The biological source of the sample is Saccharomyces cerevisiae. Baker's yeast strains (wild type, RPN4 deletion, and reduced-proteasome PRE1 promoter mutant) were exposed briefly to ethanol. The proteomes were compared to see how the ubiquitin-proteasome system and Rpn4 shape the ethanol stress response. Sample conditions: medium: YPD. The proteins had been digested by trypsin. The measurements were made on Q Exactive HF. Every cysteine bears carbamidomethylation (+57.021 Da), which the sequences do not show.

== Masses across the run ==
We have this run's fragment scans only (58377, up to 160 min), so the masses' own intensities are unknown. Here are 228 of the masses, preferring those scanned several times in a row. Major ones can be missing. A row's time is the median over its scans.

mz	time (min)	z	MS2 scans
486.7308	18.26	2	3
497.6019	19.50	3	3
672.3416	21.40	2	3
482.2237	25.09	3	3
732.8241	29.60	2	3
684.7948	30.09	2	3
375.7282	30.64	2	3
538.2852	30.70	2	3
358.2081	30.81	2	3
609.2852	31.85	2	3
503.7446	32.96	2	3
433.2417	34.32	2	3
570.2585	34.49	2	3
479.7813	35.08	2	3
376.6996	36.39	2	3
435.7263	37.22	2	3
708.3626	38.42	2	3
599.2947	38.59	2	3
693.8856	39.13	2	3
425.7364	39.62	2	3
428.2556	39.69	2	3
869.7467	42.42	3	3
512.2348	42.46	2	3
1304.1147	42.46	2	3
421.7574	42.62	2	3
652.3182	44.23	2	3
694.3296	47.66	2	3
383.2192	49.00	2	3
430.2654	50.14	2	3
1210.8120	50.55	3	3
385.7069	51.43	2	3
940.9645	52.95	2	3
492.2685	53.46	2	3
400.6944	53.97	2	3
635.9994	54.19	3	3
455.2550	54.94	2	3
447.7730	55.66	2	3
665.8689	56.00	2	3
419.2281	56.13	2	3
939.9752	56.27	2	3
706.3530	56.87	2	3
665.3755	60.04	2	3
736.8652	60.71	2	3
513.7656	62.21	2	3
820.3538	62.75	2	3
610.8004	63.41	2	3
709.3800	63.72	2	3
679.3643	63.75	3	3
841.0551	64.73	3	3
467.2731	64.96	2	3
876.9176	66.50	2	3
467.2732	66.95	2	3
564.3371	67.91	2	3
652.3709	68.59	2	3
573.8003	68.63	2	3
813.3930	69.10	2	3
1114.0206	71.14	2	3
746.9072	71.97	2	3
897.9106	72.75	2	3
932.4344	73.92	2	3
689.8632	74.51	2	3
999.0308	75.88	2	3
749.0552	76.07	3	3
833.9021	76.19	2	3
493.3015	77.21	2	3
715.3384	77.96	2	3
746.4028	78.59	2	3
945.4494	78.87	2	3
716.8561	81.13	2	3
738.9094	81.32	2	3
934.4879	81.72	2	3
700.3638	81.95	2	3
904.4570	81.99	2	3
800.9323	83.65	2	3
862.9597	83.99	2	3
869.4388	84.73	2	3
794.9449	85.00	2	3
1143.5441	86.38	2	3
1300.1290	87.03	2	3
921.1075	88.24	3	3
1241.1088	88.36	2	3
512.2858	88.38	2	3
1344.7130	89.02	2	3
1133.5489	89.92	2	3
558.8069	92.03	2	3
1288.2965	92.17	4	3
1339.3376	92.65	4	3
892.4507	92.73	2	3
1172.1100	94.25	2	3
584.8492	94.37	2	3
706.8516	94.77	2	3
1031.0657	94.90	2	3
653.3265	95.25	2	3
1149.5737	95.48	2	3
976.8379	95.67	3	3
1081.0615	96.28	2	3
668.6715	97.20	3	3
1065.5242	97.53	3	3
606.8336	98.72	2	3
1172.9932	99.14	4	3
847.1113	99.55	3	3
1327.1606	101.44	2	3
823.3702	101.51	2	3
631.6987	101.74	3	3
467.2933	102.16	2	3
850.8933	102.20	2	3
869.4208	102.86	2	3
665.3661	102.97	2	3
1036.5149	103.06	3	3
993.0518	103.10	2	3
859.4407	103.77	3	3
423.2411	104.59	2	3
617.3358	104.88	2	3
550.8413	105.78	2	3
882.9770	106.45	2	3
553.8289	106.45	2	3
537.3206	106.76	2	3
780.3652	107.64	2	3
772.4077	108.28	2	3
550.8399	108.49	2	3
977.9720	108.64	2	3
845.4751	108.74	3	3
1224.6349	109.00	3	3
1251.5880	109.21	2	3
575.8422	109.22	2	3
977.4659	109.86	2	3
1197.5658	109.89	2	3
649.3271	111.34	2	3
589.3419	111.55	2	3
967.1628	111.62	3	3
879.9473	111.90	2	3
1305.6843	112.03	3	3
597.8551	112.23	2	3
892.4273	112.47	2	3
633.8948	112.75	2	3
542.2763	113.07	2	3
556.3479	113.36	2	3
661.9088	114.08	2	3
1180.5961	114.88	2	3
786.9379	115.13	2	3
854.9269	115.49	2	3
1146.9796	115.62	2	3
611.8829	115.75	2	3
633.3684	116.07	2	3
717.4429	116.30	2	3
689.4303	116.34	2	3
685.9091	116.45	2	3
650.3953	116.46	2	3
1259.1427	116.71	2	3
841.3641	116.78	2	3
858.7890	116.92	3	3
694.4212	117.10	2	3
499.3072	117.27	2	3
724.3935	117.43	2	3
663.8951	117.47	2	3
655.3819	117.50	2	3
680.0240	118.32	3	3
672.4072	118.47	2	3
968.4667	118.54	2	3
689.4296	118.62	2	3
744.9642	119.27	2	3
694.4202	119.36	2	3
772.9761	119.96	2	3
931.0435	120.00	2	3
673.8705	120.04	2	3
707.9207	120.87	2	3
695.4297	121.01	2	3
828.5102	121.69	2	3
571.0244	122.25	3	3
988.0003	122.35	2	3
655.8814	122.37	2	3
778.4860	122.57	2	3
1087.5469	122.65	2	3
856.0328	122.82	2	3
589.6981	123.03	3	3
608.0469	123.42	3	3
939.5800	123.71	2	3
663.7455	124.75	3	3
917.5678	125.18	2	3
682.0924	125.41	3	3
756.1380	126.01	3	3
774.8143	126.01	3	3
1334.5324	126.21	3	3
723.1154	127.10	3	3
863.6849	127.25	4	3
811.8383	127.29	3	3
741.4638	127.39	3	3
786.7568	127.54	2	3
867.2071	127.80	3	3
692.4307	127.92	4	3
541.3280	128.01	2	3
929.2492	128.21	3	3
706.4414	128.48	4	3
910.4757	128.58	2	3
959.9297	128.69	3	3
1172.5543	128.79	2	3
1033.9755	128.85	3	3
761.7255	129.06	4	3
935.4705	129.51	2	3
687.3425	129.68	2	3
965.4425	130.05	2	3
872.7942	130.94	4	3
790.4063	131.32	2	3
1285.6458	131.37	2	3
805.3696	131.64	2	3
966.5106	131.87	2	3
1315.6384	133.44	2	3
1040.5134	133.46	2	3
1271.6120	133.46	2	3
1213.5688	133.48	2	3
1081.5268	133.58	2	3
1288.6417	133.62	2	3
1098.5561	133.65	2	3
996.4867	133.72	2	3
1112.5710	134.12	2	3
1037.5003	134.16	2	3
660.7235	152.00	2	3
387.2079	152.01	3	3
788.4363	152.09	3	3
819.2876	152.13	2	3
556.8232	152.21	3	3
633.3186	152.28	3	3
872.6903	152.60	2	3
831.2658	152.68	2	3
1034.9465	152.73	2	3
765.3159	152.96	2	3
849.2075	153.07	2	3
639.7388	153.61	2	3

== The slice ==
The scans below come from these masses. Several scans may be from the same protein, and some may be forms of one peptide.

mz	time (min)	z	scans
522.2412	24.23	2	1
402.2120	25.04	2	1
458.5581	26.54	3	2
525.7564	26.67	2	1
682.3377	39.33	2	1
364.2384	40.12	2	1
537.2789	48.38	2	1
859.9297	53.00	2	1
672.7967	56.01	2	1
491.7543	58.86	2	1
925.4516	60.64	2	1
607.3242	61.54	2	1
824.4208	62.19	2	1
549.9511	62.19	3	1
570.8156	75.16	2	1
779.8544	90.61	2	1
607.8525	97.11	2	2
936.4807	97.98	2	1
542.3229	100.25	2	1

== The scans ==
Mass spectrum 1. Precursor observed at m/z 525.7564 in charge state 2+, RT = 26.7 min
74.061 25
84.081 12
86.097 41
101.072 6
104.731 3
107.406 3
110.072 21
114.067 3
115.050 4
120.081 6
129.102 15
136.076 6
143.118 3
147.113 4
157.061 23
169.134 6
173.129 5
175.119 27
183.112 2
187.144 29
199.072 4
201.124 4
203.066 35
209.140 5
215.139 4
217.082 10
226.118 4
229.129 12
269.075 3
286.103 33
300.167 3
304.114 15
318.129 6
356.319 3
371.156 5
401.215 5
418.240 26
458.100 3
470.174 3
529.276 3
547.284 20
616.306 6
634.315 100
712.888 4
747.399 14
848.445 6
Peptide: SDTISETAAR
Confidence in the match: secure, 99%
Other candidates: none
Peak annotations: 74.061 [T immonium], 86.097 [L/I immonium], 173.129 [internal IS-CO], 175.119 [y_1], 183.112 [internal IS-H2O], 187.144 [internal TI-CO], 199.072 [internal DT-H2O], 201.124 [internal IS], 203.066 [b_2], 215.139 [internal TI], 217.082 [internal DT], 229.129 [y_2-NH3], 286.103 [b_3-H2O], 300.167 [y_3-NH3], 304.114 [b_3], 318.129 [internal SET], 401.215 [y_4-NH3], 418.240 [y_4], 529.276 [y_5-H2O], 547.284 [y_5], 616.306 [y_6-H2O], 634.315 [y_6], 747.399 [y_7], 848.445 [y_8]

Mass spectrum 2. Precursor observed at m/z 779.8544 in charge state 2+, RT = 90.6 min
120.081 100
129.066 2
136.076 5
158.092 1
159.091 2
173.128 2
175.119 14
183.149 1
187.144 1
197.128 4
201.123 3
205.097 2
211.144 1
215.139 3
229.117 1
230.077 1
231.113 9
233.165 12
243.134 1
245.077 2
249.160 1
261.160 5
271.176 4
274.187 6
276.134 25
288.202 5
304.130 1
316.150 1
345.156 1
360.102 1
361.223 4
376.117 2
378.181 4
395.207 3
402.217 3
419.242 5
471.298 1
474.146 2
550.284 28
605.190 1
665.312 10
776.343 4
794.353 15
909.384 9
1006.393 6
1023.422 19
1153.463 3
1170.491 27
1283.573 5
Peptide: AGFLFNDEDMMIR
Confidence in the match: secure, 99%
Other candidates: none
Peak annotations: 120.081 [F immonium], 129.066 [b_2], 158.092 [y_1-NH3], 175.119 [y_1], 205.097 [internal GF], 230.077 [internal ND], 233.165 [internal FL-CO], 245.077 [internal DE], 261.160 [internal FL], 271.176 [y_2-NH3], 276.134 [b_3], 288.202 [y_2], 360.102 [internal DED], 376.117 [internal EDM], 402.217 [y_3-NH3], 419.242 [y_3], 474.146 [internal NDED], 550.284 [y_4], 665.312 [y_5], 776.343 [y_6-H2O], 794.353 [y_6], 909.384 [y_7], 1006.393 [y_8-NH3], 1023.422 [y_8], 1153.463 [y_9-NH3], 1170.491 [y_9], 1283.573 [y_10]

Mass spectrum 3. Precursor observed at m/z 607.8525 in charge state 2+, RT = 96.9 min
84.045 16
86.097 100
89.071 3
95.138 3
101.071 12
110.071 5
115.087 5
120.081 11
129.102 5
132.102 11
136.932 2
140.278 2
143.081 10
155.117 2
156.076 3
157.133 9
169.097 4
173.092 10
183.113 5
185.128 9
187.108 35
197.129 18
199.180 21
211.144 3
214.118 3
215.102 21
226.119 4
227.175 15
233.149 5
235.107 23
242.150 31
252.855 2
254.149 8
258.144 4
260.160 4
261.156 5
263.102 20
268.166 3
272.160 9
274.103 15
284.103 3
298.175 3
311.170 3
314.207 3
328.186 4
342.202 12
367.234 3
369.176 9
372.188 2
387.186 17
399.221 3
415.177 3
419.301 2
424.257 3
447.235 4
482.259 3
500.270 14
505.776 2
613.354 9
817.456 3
Peptide: ILDSALVTAAQL
Confidence in the match: probable, 85%
Other candidates: none
Peak annotations: 84.045 [Q-NH3 immonium], 86.097 [L/I immonium], 101.071 [Q immonium], 132.102 [y_1], 199.180 [a_2], 227.175 [b_2], 242.150 [y_2-H2O], 254.149 [internal SAL-H2O], 260.160 [y_2], 272.160 [internal SAL], 274.103 [internal DSA], 314.207 [a_3], 342.202 [b_3], 372.188 [internal TAAQ], 387.186 [internal LDSA], 482.259 [b_5-H2O], 500.270 [b_5], 613.354 [b_6]

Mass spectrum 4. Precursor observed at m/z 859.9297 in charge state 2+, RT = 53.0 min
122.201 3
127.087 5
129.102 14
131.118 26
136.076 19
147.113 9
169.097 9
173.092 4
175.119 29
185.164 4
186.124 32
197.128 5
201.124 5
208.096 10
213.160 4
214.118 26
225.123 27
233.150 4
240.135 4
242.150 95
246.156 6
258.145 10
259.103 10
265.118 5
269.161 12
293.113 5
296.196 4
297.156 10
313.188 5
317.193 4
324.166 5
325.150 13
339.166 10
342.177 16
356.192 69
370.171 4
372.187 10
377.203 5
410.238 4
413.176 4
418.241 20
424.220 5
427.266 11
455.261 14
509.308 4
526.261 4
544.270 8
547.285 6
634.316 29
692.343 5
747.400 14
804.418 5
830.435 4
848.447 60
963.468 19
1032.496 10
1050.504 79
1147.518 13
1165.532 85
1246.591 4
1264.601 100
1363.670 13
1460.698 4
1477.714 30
Compared with scan 1, the neutral mass is about 668.35 Da heavier. Shared peaks include that scan's y_1, y_4, y_5, y_6, y_7 and y_8.
Peptide: IQNVVDSDTISETAAR
Confidence in the match: secure, 99%
Other candidates: none
Peak annotations: 173.092 [internal TA], 175.119 [y_1], 186.124 [internal NV-CO], 201.124 [internal IS], 214.118 [internal NV], 225.123 [b_2-NH3], 242.150 [b_2], 246.156 [y_2], 313.188 [internal NVV], 317.193 [y_3], 339.166 [b_3-NH3], 342.177 [internal QNV], 356.192 [b_3], 418.241 [y_4], 427.266 [a_4], 455.261 [b_4], 547.285 [y_5], 634.316 [y_6], 747.400 [y_7], 830.435 [y_8-H2O], 848.447 [y_8], 963.468 [y_9], 1032.496 [y_10-H2O], 1050.504 [y_10], 1147.518 [y_11-H2O], 1165.532 [y_11], 1246.591 [y_12-H2O], 1264.601 [y_12], 1363.670 [y_13], 1460.698 [y_14-NH3], 1477.714 [y_14]

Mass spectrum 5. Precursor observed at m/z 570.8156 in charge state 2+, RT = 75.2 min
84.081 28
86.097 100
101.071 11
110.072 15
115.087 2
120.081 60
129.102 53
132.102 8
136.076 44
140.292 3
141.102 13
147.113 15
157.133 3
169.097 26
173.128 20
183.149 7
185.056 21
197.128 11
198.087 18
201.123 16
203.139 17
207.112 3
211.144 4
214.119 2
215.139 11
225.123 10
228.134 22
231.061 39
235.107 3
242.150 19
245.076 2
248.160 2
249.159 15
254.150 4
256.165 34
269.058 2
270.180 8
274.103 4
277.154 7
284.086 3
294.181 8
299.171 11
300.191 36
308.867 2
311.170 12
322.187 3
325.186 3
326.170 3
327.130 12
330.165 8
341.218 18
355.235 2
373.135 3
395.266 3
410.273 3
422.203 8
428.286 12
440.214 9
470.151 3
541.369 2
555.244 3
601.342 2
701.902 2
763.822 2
Peptide: DDAANILKPAL
Confidence in the match: secure, 99%
Other candidates: none
Peak annotations: 84.081 [K-NH3 immonium], 86.097 [L/I immonium], 132.102 [y_1], 203.139 [y_2], 231.061 [b_2], 274.103 [a_3], 284.086 [b_3-H2O], 299.171 [internal ANI], 300.191 [y_3], 341.218 [internal NIL], 373.135 [b_4], 410.273 [y_4-H2O], 428.286 [y_4], 470.151 [b_5-NH3], 541.369 [y_5]

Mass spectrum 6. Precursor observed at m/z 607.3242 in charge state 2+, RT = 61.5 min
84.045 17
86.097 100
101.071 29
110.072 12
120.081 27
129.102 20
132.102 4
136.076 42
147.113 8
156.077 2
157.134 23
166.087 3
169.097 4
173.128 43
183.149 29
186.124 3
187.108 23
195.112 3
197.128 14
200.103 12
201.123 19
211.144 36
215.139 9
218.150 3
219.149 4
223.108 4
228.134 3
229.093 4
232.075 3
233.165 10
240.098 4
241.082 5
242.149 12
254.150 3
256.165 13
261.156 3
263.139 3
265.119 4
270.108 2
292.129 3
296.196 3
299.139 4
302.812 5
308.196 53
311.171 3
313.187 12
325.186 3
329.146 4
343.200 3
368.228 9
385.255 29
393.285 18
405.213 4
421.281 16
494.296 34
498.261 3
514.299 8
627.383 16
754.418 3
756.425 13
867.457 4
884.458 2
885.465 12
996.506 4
Peptide: SLQEELEPLR
Confidence in the match: secure, 99%
Other candidates: none
Peak annotations: 84.045 [E-H2O immonium], 86.097 [L/I immonium], 101.071 [Q immonium], 173.128 [a_2], 201.123 [b_2], 311.171 [b_3-H2O], 368.228 [y_3-NH3], 385.255 [y_3], 498.261 [y_8-H2O^2+], 514.299 [y_4], 627.383 [y_5], 756.425 [y_6], 867.457 [y_7-H2O], 885.465 [y_7], 996.506 [y_8-NH3]

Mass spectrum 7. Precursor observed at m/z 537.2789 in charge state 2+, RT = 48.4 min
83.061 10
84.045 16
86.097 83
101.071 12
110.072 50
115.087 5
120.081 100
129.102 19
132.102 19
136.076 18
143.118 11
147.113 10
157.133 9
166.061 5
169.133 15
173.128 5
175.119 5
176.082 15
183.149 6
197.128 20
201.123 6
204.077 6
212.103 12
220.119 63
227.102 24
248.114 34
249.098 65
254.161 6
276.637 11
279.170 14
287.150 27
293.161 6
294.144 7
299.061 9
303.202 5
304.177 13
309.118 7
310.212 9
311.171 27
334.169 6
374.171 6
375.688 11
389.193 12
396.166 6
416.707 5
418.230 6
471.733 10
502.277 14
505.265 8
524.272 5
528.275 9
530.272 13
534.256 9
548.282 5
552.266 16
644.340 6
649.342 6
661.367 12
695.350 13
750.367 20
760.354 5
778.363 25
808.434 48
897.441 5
Peptide: QHFRPEFL
Confidence in the match: secure, 99%
Other candidates: none
Peak annotations: 84.045 [E-H2O immonium], 86.097 [L/I immonium], 101.071 [a_1], 110.072 [H immonium], 120.081 [F immonium], 132.102 [y_1], 227.102 [internal PE], 248.114 [b_2-H2O], 249.098 [b_2-NH3], 254.161 [internal RP], 276.637 [b_4-NH3^2+], 279.170 [y_2], 304.177 [internal FR], 374.171 [internal PEF], 389.193 [b_6-H2O^2+], 396.166 [b_3-NH3], 471.733 [b_7^2+], 505.265 [y_4], 528.275 [precursor-H2O^2+], 530.272 [internal FRPE], 552.266 [b_4-NH3], 644.340 [y_5-NH3], 661.367 [y_5], 778.363 [b_6-NH3], 808.434 [y_6]

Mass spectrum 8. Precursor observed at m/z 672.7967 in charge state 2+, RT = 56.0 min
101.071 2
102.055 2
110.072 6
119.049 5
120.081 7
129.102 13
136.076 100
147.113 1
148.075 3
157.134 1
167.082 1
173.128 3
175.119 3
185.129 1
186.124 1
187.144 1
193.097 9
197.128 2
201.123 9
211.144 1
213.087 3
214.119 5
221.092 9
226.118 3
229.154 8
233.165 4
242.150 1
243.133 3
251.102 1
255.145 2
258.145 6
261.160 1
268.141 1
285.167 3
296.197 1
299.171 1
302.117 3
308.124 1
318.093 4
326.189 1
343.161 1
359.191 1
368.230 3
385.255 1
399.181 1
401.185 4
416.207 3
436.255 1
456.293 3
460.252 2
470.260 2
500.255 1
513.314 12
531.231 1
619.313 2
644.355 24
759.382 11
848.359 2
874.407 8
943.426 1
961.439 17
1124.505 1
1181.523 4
Peptide: YGYSDDMGARPL
Confidence in the match: secure, 99%
Other candidates: none
Peak annotations: 136.076 [Y immonium], 193.097 [a_2], 211.144 [y_2-H2O], 221.092 [b_2], 229.154 [y_2], 251.102 [internal YS], 285.167 [internal GAR], 308.124 [internal GYS], 318.093 [internal SDD], 368.230 [y_3-NH3], 385.255 [y_3], 416.207 [internal MGAR], 456.293 [y_4], 513.314 [y_5], 644.355 [y_6], 759.382 [y_7], 874.407 [y_8], 943.426 [y_9-H2O], 961.439 [y_9], 1124.505 [y_10], 1181.523 [y_11]

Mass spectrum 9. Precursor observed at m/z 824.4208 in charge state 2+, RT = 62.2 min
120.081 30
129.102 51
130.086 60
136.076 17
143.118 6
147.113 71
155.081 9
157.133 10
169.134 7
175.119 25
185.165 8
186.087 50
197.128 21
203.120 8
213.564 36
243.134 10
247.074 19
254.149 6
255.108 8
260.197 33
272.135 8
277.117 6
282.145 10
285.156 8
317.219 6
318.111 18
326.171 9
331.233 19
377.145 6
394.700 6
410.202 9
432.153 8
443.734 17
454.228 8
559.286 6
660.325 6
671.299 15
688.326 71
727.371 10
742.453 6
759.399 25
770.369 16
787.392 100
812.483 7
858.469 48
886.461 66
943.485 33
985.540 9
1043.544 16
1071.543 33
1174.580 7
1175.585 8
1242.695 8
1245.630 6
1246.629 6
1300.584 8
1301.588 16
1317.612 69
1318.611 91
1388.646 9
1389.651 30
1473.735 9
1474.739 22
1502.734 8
Peptide: RDLSSEVVGQMDAIK
Confidence in the match: secure, 99%
Other candidates: none
Peak annotations: 129.102 [y_1-H2O], 130.086 [y_1-NH3], 147.113 [y_1], 186.087 [internal GQ], 247.074 [internal MD], 255.108 [b_2-NH3], 260.197 [y_2], 272.135 [b_2], 285.156 [internal VGQ], 318.111 [internal MDA], 331.233 [y_3], 432.153 [internal GQMD], 443.734 [b_8^2+], 559.286 [b_5], 671.299 [b_6-NH3], 688.326 [b_6], 759.399 [a_7], 770.369 [b_7-NH3], 787.392 [b_7], 858.469 [a_8], 886.461 [b_8], 943.485 [b_9], 1043.544 [a_10], 1071.543 [b_10], 1300.584 [b_12-NH3], 1317.612 [b_12], 1318.611 [b_12 isotope], 1388.646 [b_13], 1473.735 [y_14-H2O]

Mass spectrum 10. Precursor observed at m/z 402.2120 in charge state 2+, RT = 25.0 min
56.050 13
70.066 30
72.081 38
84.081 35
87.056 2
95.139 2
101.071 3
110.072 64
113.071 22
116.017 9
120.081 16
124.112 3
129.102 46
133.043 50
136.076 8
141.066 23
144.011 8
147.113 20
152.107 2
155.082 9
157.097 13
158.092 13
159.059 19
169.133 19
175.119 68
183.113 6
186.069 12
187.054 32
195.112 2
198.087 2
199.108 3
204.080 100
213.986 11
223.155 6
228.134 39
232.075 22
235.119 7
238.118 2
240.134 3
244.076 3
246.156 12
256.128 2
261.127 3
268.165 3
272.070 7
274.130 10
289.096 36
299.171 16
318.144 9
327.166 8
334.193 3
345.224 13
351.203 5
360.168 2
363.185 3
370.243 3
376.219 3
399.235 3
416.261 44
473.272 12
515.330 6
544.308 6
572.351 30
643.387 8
Peptide: CAGVAVAR
Confidence in the match: secure, 99%
Other candidates: none
Peak annotations: 72.081 [V immonium], 129.102 [internal GV-CO], 133.043 [a_1], 157.097 [internal GV], 158.092 [y_1-NH3], 175.119 [y_1], 204.080 [a_2], 228.134 [internal AGV], 232.075 [b_2], 246.156 [y_2], 289.096 [b_3], 299.171 [internal AGVA], 345.224 [y_3], 399.235 [y_4-NH3], 416.261 [y_4], 515.330 [y_5], 572.351 [y_6], 643.387 [y_7]

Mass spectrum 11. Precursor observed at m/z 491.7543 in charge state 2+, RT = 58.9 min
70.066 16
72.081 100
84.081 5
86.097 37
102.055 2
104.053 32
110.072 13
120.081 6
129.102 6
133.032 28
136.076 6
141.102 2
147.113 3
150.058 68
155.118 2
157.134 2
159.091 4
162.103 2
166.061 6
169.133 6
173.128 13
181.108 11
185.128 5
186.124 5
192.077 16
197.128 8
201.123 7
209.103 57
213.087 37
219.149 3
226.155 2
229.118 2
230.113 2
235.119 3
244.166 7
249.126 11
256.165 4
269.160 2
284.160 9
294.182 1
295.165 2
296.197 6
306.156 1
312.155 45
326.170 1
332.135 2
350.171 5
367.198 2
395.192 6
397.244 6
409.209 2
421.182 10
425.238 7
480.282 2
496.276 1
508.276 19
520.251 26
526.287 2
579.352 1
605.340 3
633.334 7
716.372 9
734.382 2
Peptide: AHPDVLTVM
Confidence in the match: secure, 99%
Other candidates: none
Peak annotations: 70.066 [P immonium], 72.081 [V immonium], 86.097 [L/I immonium], 104.053 [M immonium], 110.072 [H immonium], 150.058 [y_1], 173.128 [internal TV-CO], 181.108 [a_2], 201.123 [internal TV], 209.103 [b_2], 213.087 [internal PD], 235.119 [internal HP], 249.126 [y_2], 306.156 [b_3], 312.155 [internal PDV], 350.171 [y_3], 421.182 [b_4], 425.238 [internal PDVL], 520.251 [b_5], 526.287 [internal PDVLT], 605.340 [a_6], 633.334 [b_6], 716.372 [b_7-H2O], 734.382 [b_7]

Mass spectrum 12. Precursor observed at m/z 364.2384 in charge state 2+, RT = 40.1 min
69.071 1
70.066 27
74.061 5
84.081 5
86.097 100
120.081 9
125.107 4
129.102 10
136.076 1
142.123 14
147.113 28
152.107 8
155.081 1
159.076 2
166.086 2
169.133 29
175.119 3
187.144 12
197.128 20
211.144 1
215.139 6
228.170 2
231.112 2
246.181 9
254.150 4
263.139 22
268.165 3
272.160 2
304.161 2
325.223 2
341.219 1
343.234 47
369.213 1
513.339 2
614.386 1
Peptide: LTGIPVK
Confidence in the match: secure, 99%
Other candidates: none
Peak annotations: 70.066 [P immonium], 74.061 [T immonium], 84.081 [K-NH3 immonium], 86.097 [L/I immonium], 129.102 [y_1-H2O], 147.113 [y_1], 159.076 [internal TG], 187.144 [a_2], 197.128 [b_2-H2O], 211.144 [internal IP], 215.139 [b_2], 228.170 [y_2-H2O], 246.181 [y_2], 254.150 [b_3-H2O], 268.165 [internal GIP], 272.160 [b_3], 325.223 [y_3-H2O], 343.234 [y_3], 369.213 [internal TGIP], 513.339 [y_5], 614.386 [y_6]

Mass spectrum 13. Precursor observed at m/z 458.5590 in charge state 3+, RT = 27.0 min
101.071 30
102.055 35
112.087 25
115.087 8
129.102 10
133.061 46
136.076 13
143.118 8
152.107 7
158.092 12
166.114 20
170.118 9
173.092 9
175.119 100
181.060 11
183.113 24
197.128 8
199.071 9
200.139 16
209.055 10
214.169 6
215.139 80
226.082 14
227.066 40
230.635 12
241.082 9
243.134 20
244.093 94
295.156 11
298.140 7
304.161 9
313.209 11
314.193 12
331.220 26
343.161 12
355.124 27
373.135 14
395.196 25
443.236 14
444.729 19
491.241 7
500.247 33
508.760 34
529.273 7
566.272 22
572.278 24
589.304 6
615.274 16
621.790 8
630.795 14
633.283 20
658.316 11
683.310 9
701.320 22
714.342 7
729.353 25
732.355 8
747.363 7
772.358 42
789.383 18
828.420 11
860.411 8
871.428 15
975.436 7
Peptide: LEDQVAEEERR
Confidence in the match: secure, 99%
Other candidates: none
Peak annotations: 101.071 [Q immonium], 102.055 [E immonium], 112.087 [R-NH3 immonium], 158.092 [y_1-NH3], 166.114 [y_2^2+], 175.119 [y_1], 215.139 [a_2], 230.635 [y_3^2+], 243.134 [b_2], 244.093 [internal DQ], 295.156 [y_4^2+], 313.209 [y_2-H2O], 314.193 [y_2-NH3], 331.220 [y_2], 343.161 [internal DQV], 355.124 [internal EDQ-H2O], 373.135 [internal EDQ], 395.196 [y_6^2+], 443.236 [y_3-NH3], 444.729 [y_7^2+], 500.247 [y_8-NH3^2+], 508.760 [y_8^2+], 566.272 [y_9^2+], 572.278 [y_4-NH3], 589.304 [y_4], 621.790 [y_10-H2O^2+], 630.795 [y_10^2+], 701.320 [y_5-NH3], 772.358 [y_6-NH3], 789.383 [y_6], 871.428 [y_7-NH3]

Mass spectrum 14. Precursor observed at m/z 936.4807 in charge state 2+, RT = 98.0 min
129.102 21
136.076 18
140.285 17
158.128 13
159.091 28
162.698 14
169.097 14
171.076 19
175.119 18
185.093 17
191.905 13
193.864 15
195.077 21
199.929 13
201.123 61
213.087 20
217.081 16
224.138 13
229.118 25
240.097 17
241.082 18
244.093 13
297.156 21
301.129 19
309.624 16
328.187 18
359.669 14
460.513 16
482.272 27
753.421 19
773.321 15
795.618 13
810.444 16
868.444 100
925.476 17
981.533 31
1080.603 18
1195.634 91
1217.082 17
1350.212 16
Peptide: RLPDSALDLVDISCAGVA
Confidence in the match: probable, 85%
Other candidates: none
Peak annotations: 328.187 [internal DLV], 482.272 [b_4], 753.421 [b_7], 868.444 [b_8], 981.533 [b_9], 1080.603 [b_10], 1195.634 [b_11]

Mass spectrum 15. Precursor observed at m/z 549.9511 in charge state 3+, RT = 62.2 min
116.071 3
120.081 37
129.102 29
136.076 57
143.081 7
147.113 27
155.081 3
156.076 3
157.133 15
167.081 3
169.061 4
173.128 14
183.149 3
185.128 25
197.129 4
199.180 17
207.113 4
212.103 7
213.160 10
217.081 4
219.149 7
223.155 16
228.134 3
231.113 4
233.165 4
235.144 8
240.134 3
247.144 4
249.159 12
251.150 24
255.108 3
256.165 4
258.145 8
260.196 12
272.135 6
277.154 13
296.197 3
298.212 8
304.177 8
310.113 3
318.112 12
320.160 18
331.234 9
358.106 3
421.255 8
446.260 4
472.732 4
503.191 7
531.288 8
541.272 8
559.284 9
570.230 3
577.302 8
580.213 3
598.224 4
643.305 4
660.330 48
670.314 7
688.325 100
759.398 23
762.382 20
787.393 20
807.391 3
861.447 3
Same neutral mass as scan 9, at another charge and at about the same time. Recurring here: that scan's b_2, b_5, b_6, b_7, y_1, y_2 and y_3.
Peptide: RDLSSEVVGQMDAIK
Confidence in the match: secure, 99%
Other candidates: none
Peak annotations: 129.102 [y_1-H2O], 147.113 [y_1], 255.108 [b_2-NH3], 256.165 [internal VVG], 260.196 [y_2], 272.135 [b_2], 318.112 [internal MDA], 331.234 [y_3], 446.260 [y_4], 531.288 [a_5], 541.272 [b_5-H2O], 559.284 [b_5], 577.302 [y_5], 660.330 [a_6], 670.314 [b_6-H2O], 688.325 [b_6], 759.398 [a_7], 762.382 [y_7], 787.393 [b_7], 861.447 [y_8]

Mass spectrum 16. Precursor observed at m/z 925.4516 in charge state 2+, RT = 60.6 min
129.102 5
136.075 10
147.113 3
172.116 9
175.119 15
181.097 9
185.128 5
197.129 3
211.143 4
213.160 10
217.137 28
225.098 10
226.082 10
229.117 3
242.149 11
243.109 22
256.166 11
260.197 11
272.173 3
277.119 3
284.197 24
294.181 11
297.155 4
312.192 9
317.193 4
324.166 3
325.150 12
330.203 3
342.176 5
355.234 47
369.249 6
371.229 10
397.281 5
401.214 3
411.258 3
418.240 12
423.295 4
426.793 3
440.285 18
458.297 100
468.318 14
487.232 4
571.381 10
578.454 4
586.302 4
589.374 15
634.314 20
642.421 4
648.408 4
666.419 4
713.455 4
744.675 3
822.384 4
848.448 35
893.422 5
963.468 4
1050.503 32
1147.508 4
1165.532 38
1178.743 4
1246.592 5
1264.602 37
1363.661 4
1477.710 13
Relative to scan 4, this peptide measures about 131.04 Da heavier. Shared peaks include that scan's y_6, y_8, y_9, y_10, y_11, y_12, y_13 and y_14. Shifted by that mass: scan 4's b_3 to 487.232 (b_4 here), b_4 to 586.302 (b_5 here).
Peptide: MIQNVVDSDTISETAAR
Confidence in the match: secure, 99%
Other candidates: none
Peak annotations: 175.119 [y_1], 217.137 [a_2], 317.193 [y_3], 342.176 [internal QNV], 401.214 [y_4-NH3], 418.240 [y_4], 487.232 [b_4], 586.302 [b_5], 634.314 [y_6], 848.448 [y_8], 963.468 [y_9], 1050.503 [y_10], 1165.532 [y_11], 1246.592 [y_12-H2O], 1264.602 [y_12], 1363.661 [y_13], 1477.710 [y_14]

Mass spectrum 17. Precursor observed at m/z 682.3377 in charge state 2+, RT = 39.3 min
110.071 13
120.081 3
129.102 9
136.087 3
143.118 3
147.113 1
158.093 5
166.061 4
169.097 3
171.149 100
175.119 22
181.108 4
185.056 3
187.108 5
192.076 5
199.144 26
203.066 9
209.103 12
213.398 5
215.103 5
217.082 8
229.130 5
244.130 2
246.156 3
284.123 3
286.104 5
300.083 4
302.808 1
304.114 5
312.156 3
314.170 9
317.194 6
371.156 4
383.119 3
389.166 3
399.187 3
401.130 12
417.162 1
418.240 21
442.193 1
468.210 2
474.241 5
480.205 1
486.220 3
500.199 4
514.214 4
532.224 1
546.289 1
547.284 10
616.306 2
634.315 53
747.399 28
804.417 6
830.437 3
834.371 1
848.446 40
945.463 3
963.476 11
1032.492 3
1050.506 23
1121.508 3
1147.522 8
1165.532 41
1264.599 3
Against scan 1, this peptide measures about 313.16 Da heavier. Recurring here: scan 1's y_1, y_4, y_5, y_6, y_7 and y_8.
Peptide: VVDSDTISETAAR
Confidence in the match: secure, 99%
Other candidates: none
Peak annotations: 158.093 [y_1-NH3], 171.149 [a_2], 175.119 [y_1], 185.056 [internal DS-H2O], 187.108 [internal VD-CO], 199.144 [b_2], 203.066 [internal DS], 215.103 [internal VD], 217.082 [internal DT], 229.130 [y_2-NH3], 244.130 [internal TAA], 246.156 [y_2], 286.104 [internal SDT-H2O], 304.114 [internal SDT], 314.170 [b_3], 317.194 [y_3], 389.166 [internal SETA], 417.162 [internal VDSD], 418.240 [y_4], 547.284 [y_5], 616.306 [y_6-H2O], 634.315 [y_6], 747.399 [y_7], 830.437 [y_8-H2O], 848.446 [y_8], 945.463 [y_9-H2O], 963.476 [y_9], 1032.492 [y_10-H2O], 1050.506 [y_10], 1147.522 [y_11-H2O], 1165.532 [y_11], 1264.599 [y_12]

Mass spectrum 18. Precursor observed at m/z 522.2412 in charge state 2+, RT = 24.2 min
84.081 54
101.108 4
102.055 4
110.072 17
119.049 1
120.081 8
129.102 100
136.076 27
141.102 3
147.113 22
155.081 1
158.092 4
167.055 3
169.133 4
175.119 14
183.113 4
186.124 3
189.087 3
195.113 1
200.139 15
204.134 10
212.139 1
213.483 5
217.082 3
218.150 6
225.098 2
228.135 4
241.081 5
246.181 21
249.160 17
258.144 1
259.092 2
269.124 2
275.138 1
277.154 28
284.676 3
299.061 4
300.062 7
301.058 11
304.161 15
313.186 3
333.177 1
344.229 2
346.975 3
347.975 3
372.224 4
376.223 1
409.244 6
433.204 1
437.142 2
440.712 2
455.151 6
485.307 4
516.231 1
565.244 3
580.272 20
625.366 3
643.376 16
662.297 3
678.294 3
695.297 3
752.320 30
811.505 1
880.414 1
Peptide: YKGDFEER
Confidence in the match: secure, 99%
Other candidates: none
Peak annotations: 84.081 [K-NH3 immonium], 101.108 [K immonium], 102.055 [E immonium], 120.081 [F immonium], 136.076 [Y immonium], 158.092 [y_1-NH3], 175.119 [y_1], 275.138 [b_2-NH3], 304.161 [y_2], 433.204 [y_3], 440.712 [y_7^2+], 580.272 [y_4], 695.297 [y_5], 752.320 [y_6], 880.414 [y_7]

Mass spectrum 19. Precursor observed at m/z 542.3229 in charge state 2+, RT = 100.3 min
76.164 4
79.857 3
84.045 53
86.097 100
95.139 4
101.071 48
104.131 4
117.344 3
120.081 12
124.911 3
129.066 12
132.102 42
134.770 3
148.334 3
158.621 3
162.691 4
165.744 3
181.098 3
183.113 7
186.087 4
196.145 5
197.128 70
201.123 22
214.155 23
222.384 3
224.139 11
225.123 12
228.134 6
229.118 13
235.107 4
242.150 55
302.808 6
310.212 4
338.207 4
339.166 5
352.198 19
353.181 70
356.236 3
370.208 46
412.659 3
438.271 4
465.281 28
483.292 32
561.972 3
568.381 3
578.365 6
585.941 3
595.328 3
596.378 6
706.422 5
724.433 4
Peptide: QLQLIQVEI
Confidence in the match: secure, 99%
Other candidates: none
Peak annotations: 84.045 [E-H2O immonium], 86.097 [L/I immonium], 101.071 [a_1], 132.102 [y_1], 201.123 [internal VE-CO], 214.155 [a_2], 224.139 [b_2-H2O], 225.123 [b_2-NH3], 228.134 [internal QV], 229.118 [internal VE], 242.150 [b_2], 352.198 [b_3-H2O], 353.181 [b_3-NH3], 370.208 [b_3], 465.281 [b_4-H2O], 483.292 [b_4], 568.381 [a_5], 578.365 [b_5-H2O], 596.378 [b_5], 706.422 [b_6-H2O], 724.433 [b_6]

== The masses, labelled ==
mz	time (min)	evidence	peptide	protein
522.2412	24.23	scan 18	YKGDFEER	HSP104
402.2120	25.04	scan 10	CAGVAVAR	HSP104
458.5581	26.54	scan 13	LEDQVAEEERR	HSP104
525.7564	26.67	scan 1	SDTISETAAR	HSP104
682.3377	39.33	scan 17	VVDSDTISETAAR	HSP104
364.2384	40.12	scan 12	LTGIPVK	HSP104
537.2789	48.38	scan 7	QHFRPEFL	HSP104
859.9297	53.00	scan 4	IQNVVDSDTISETAAR	HSP104
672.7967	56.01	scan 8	YGYSDDMGARPL	HSP104
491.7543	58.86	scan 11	AHPDVLTVM	HSP104
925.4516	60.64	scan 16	MIQNVVDSDTISETAAR	HSP104
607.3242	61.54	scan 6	SLQEELEPLR	HSP104
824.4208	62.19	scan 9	RDLSSEVVGQMDAIK	HSP104
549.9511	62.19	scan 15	RDLSSEVVGQMDAIK	HSP104
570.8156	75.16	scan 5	DDAANILKPAL	HSP104
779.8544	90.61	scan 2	AGFLFNDEDMMIR	HSP104
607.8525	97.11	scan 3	ILDSALVTAAQL	HSP104
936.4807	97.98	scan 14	RLPDSALDLVDISCAGVA	HSP104
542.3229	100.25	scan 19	QLQLIQVEI	HSP104

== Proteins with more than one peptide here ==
- Scans 1, 2, 3, 4, 5, 6, 7, 8, 9, 10, 11, 12, 13, 14, 15, 16, 17, 18 and 19: 18 peptides of Heat shock protein 104 (HSP104, P31539). These scans cover residues 257-264, 295-305, 367-378, 387-407, 420-428, 454-463, 520-530, 536-559, 574-588, 628-640, 691-699, 756-763 and 817-828 of its 908 residues.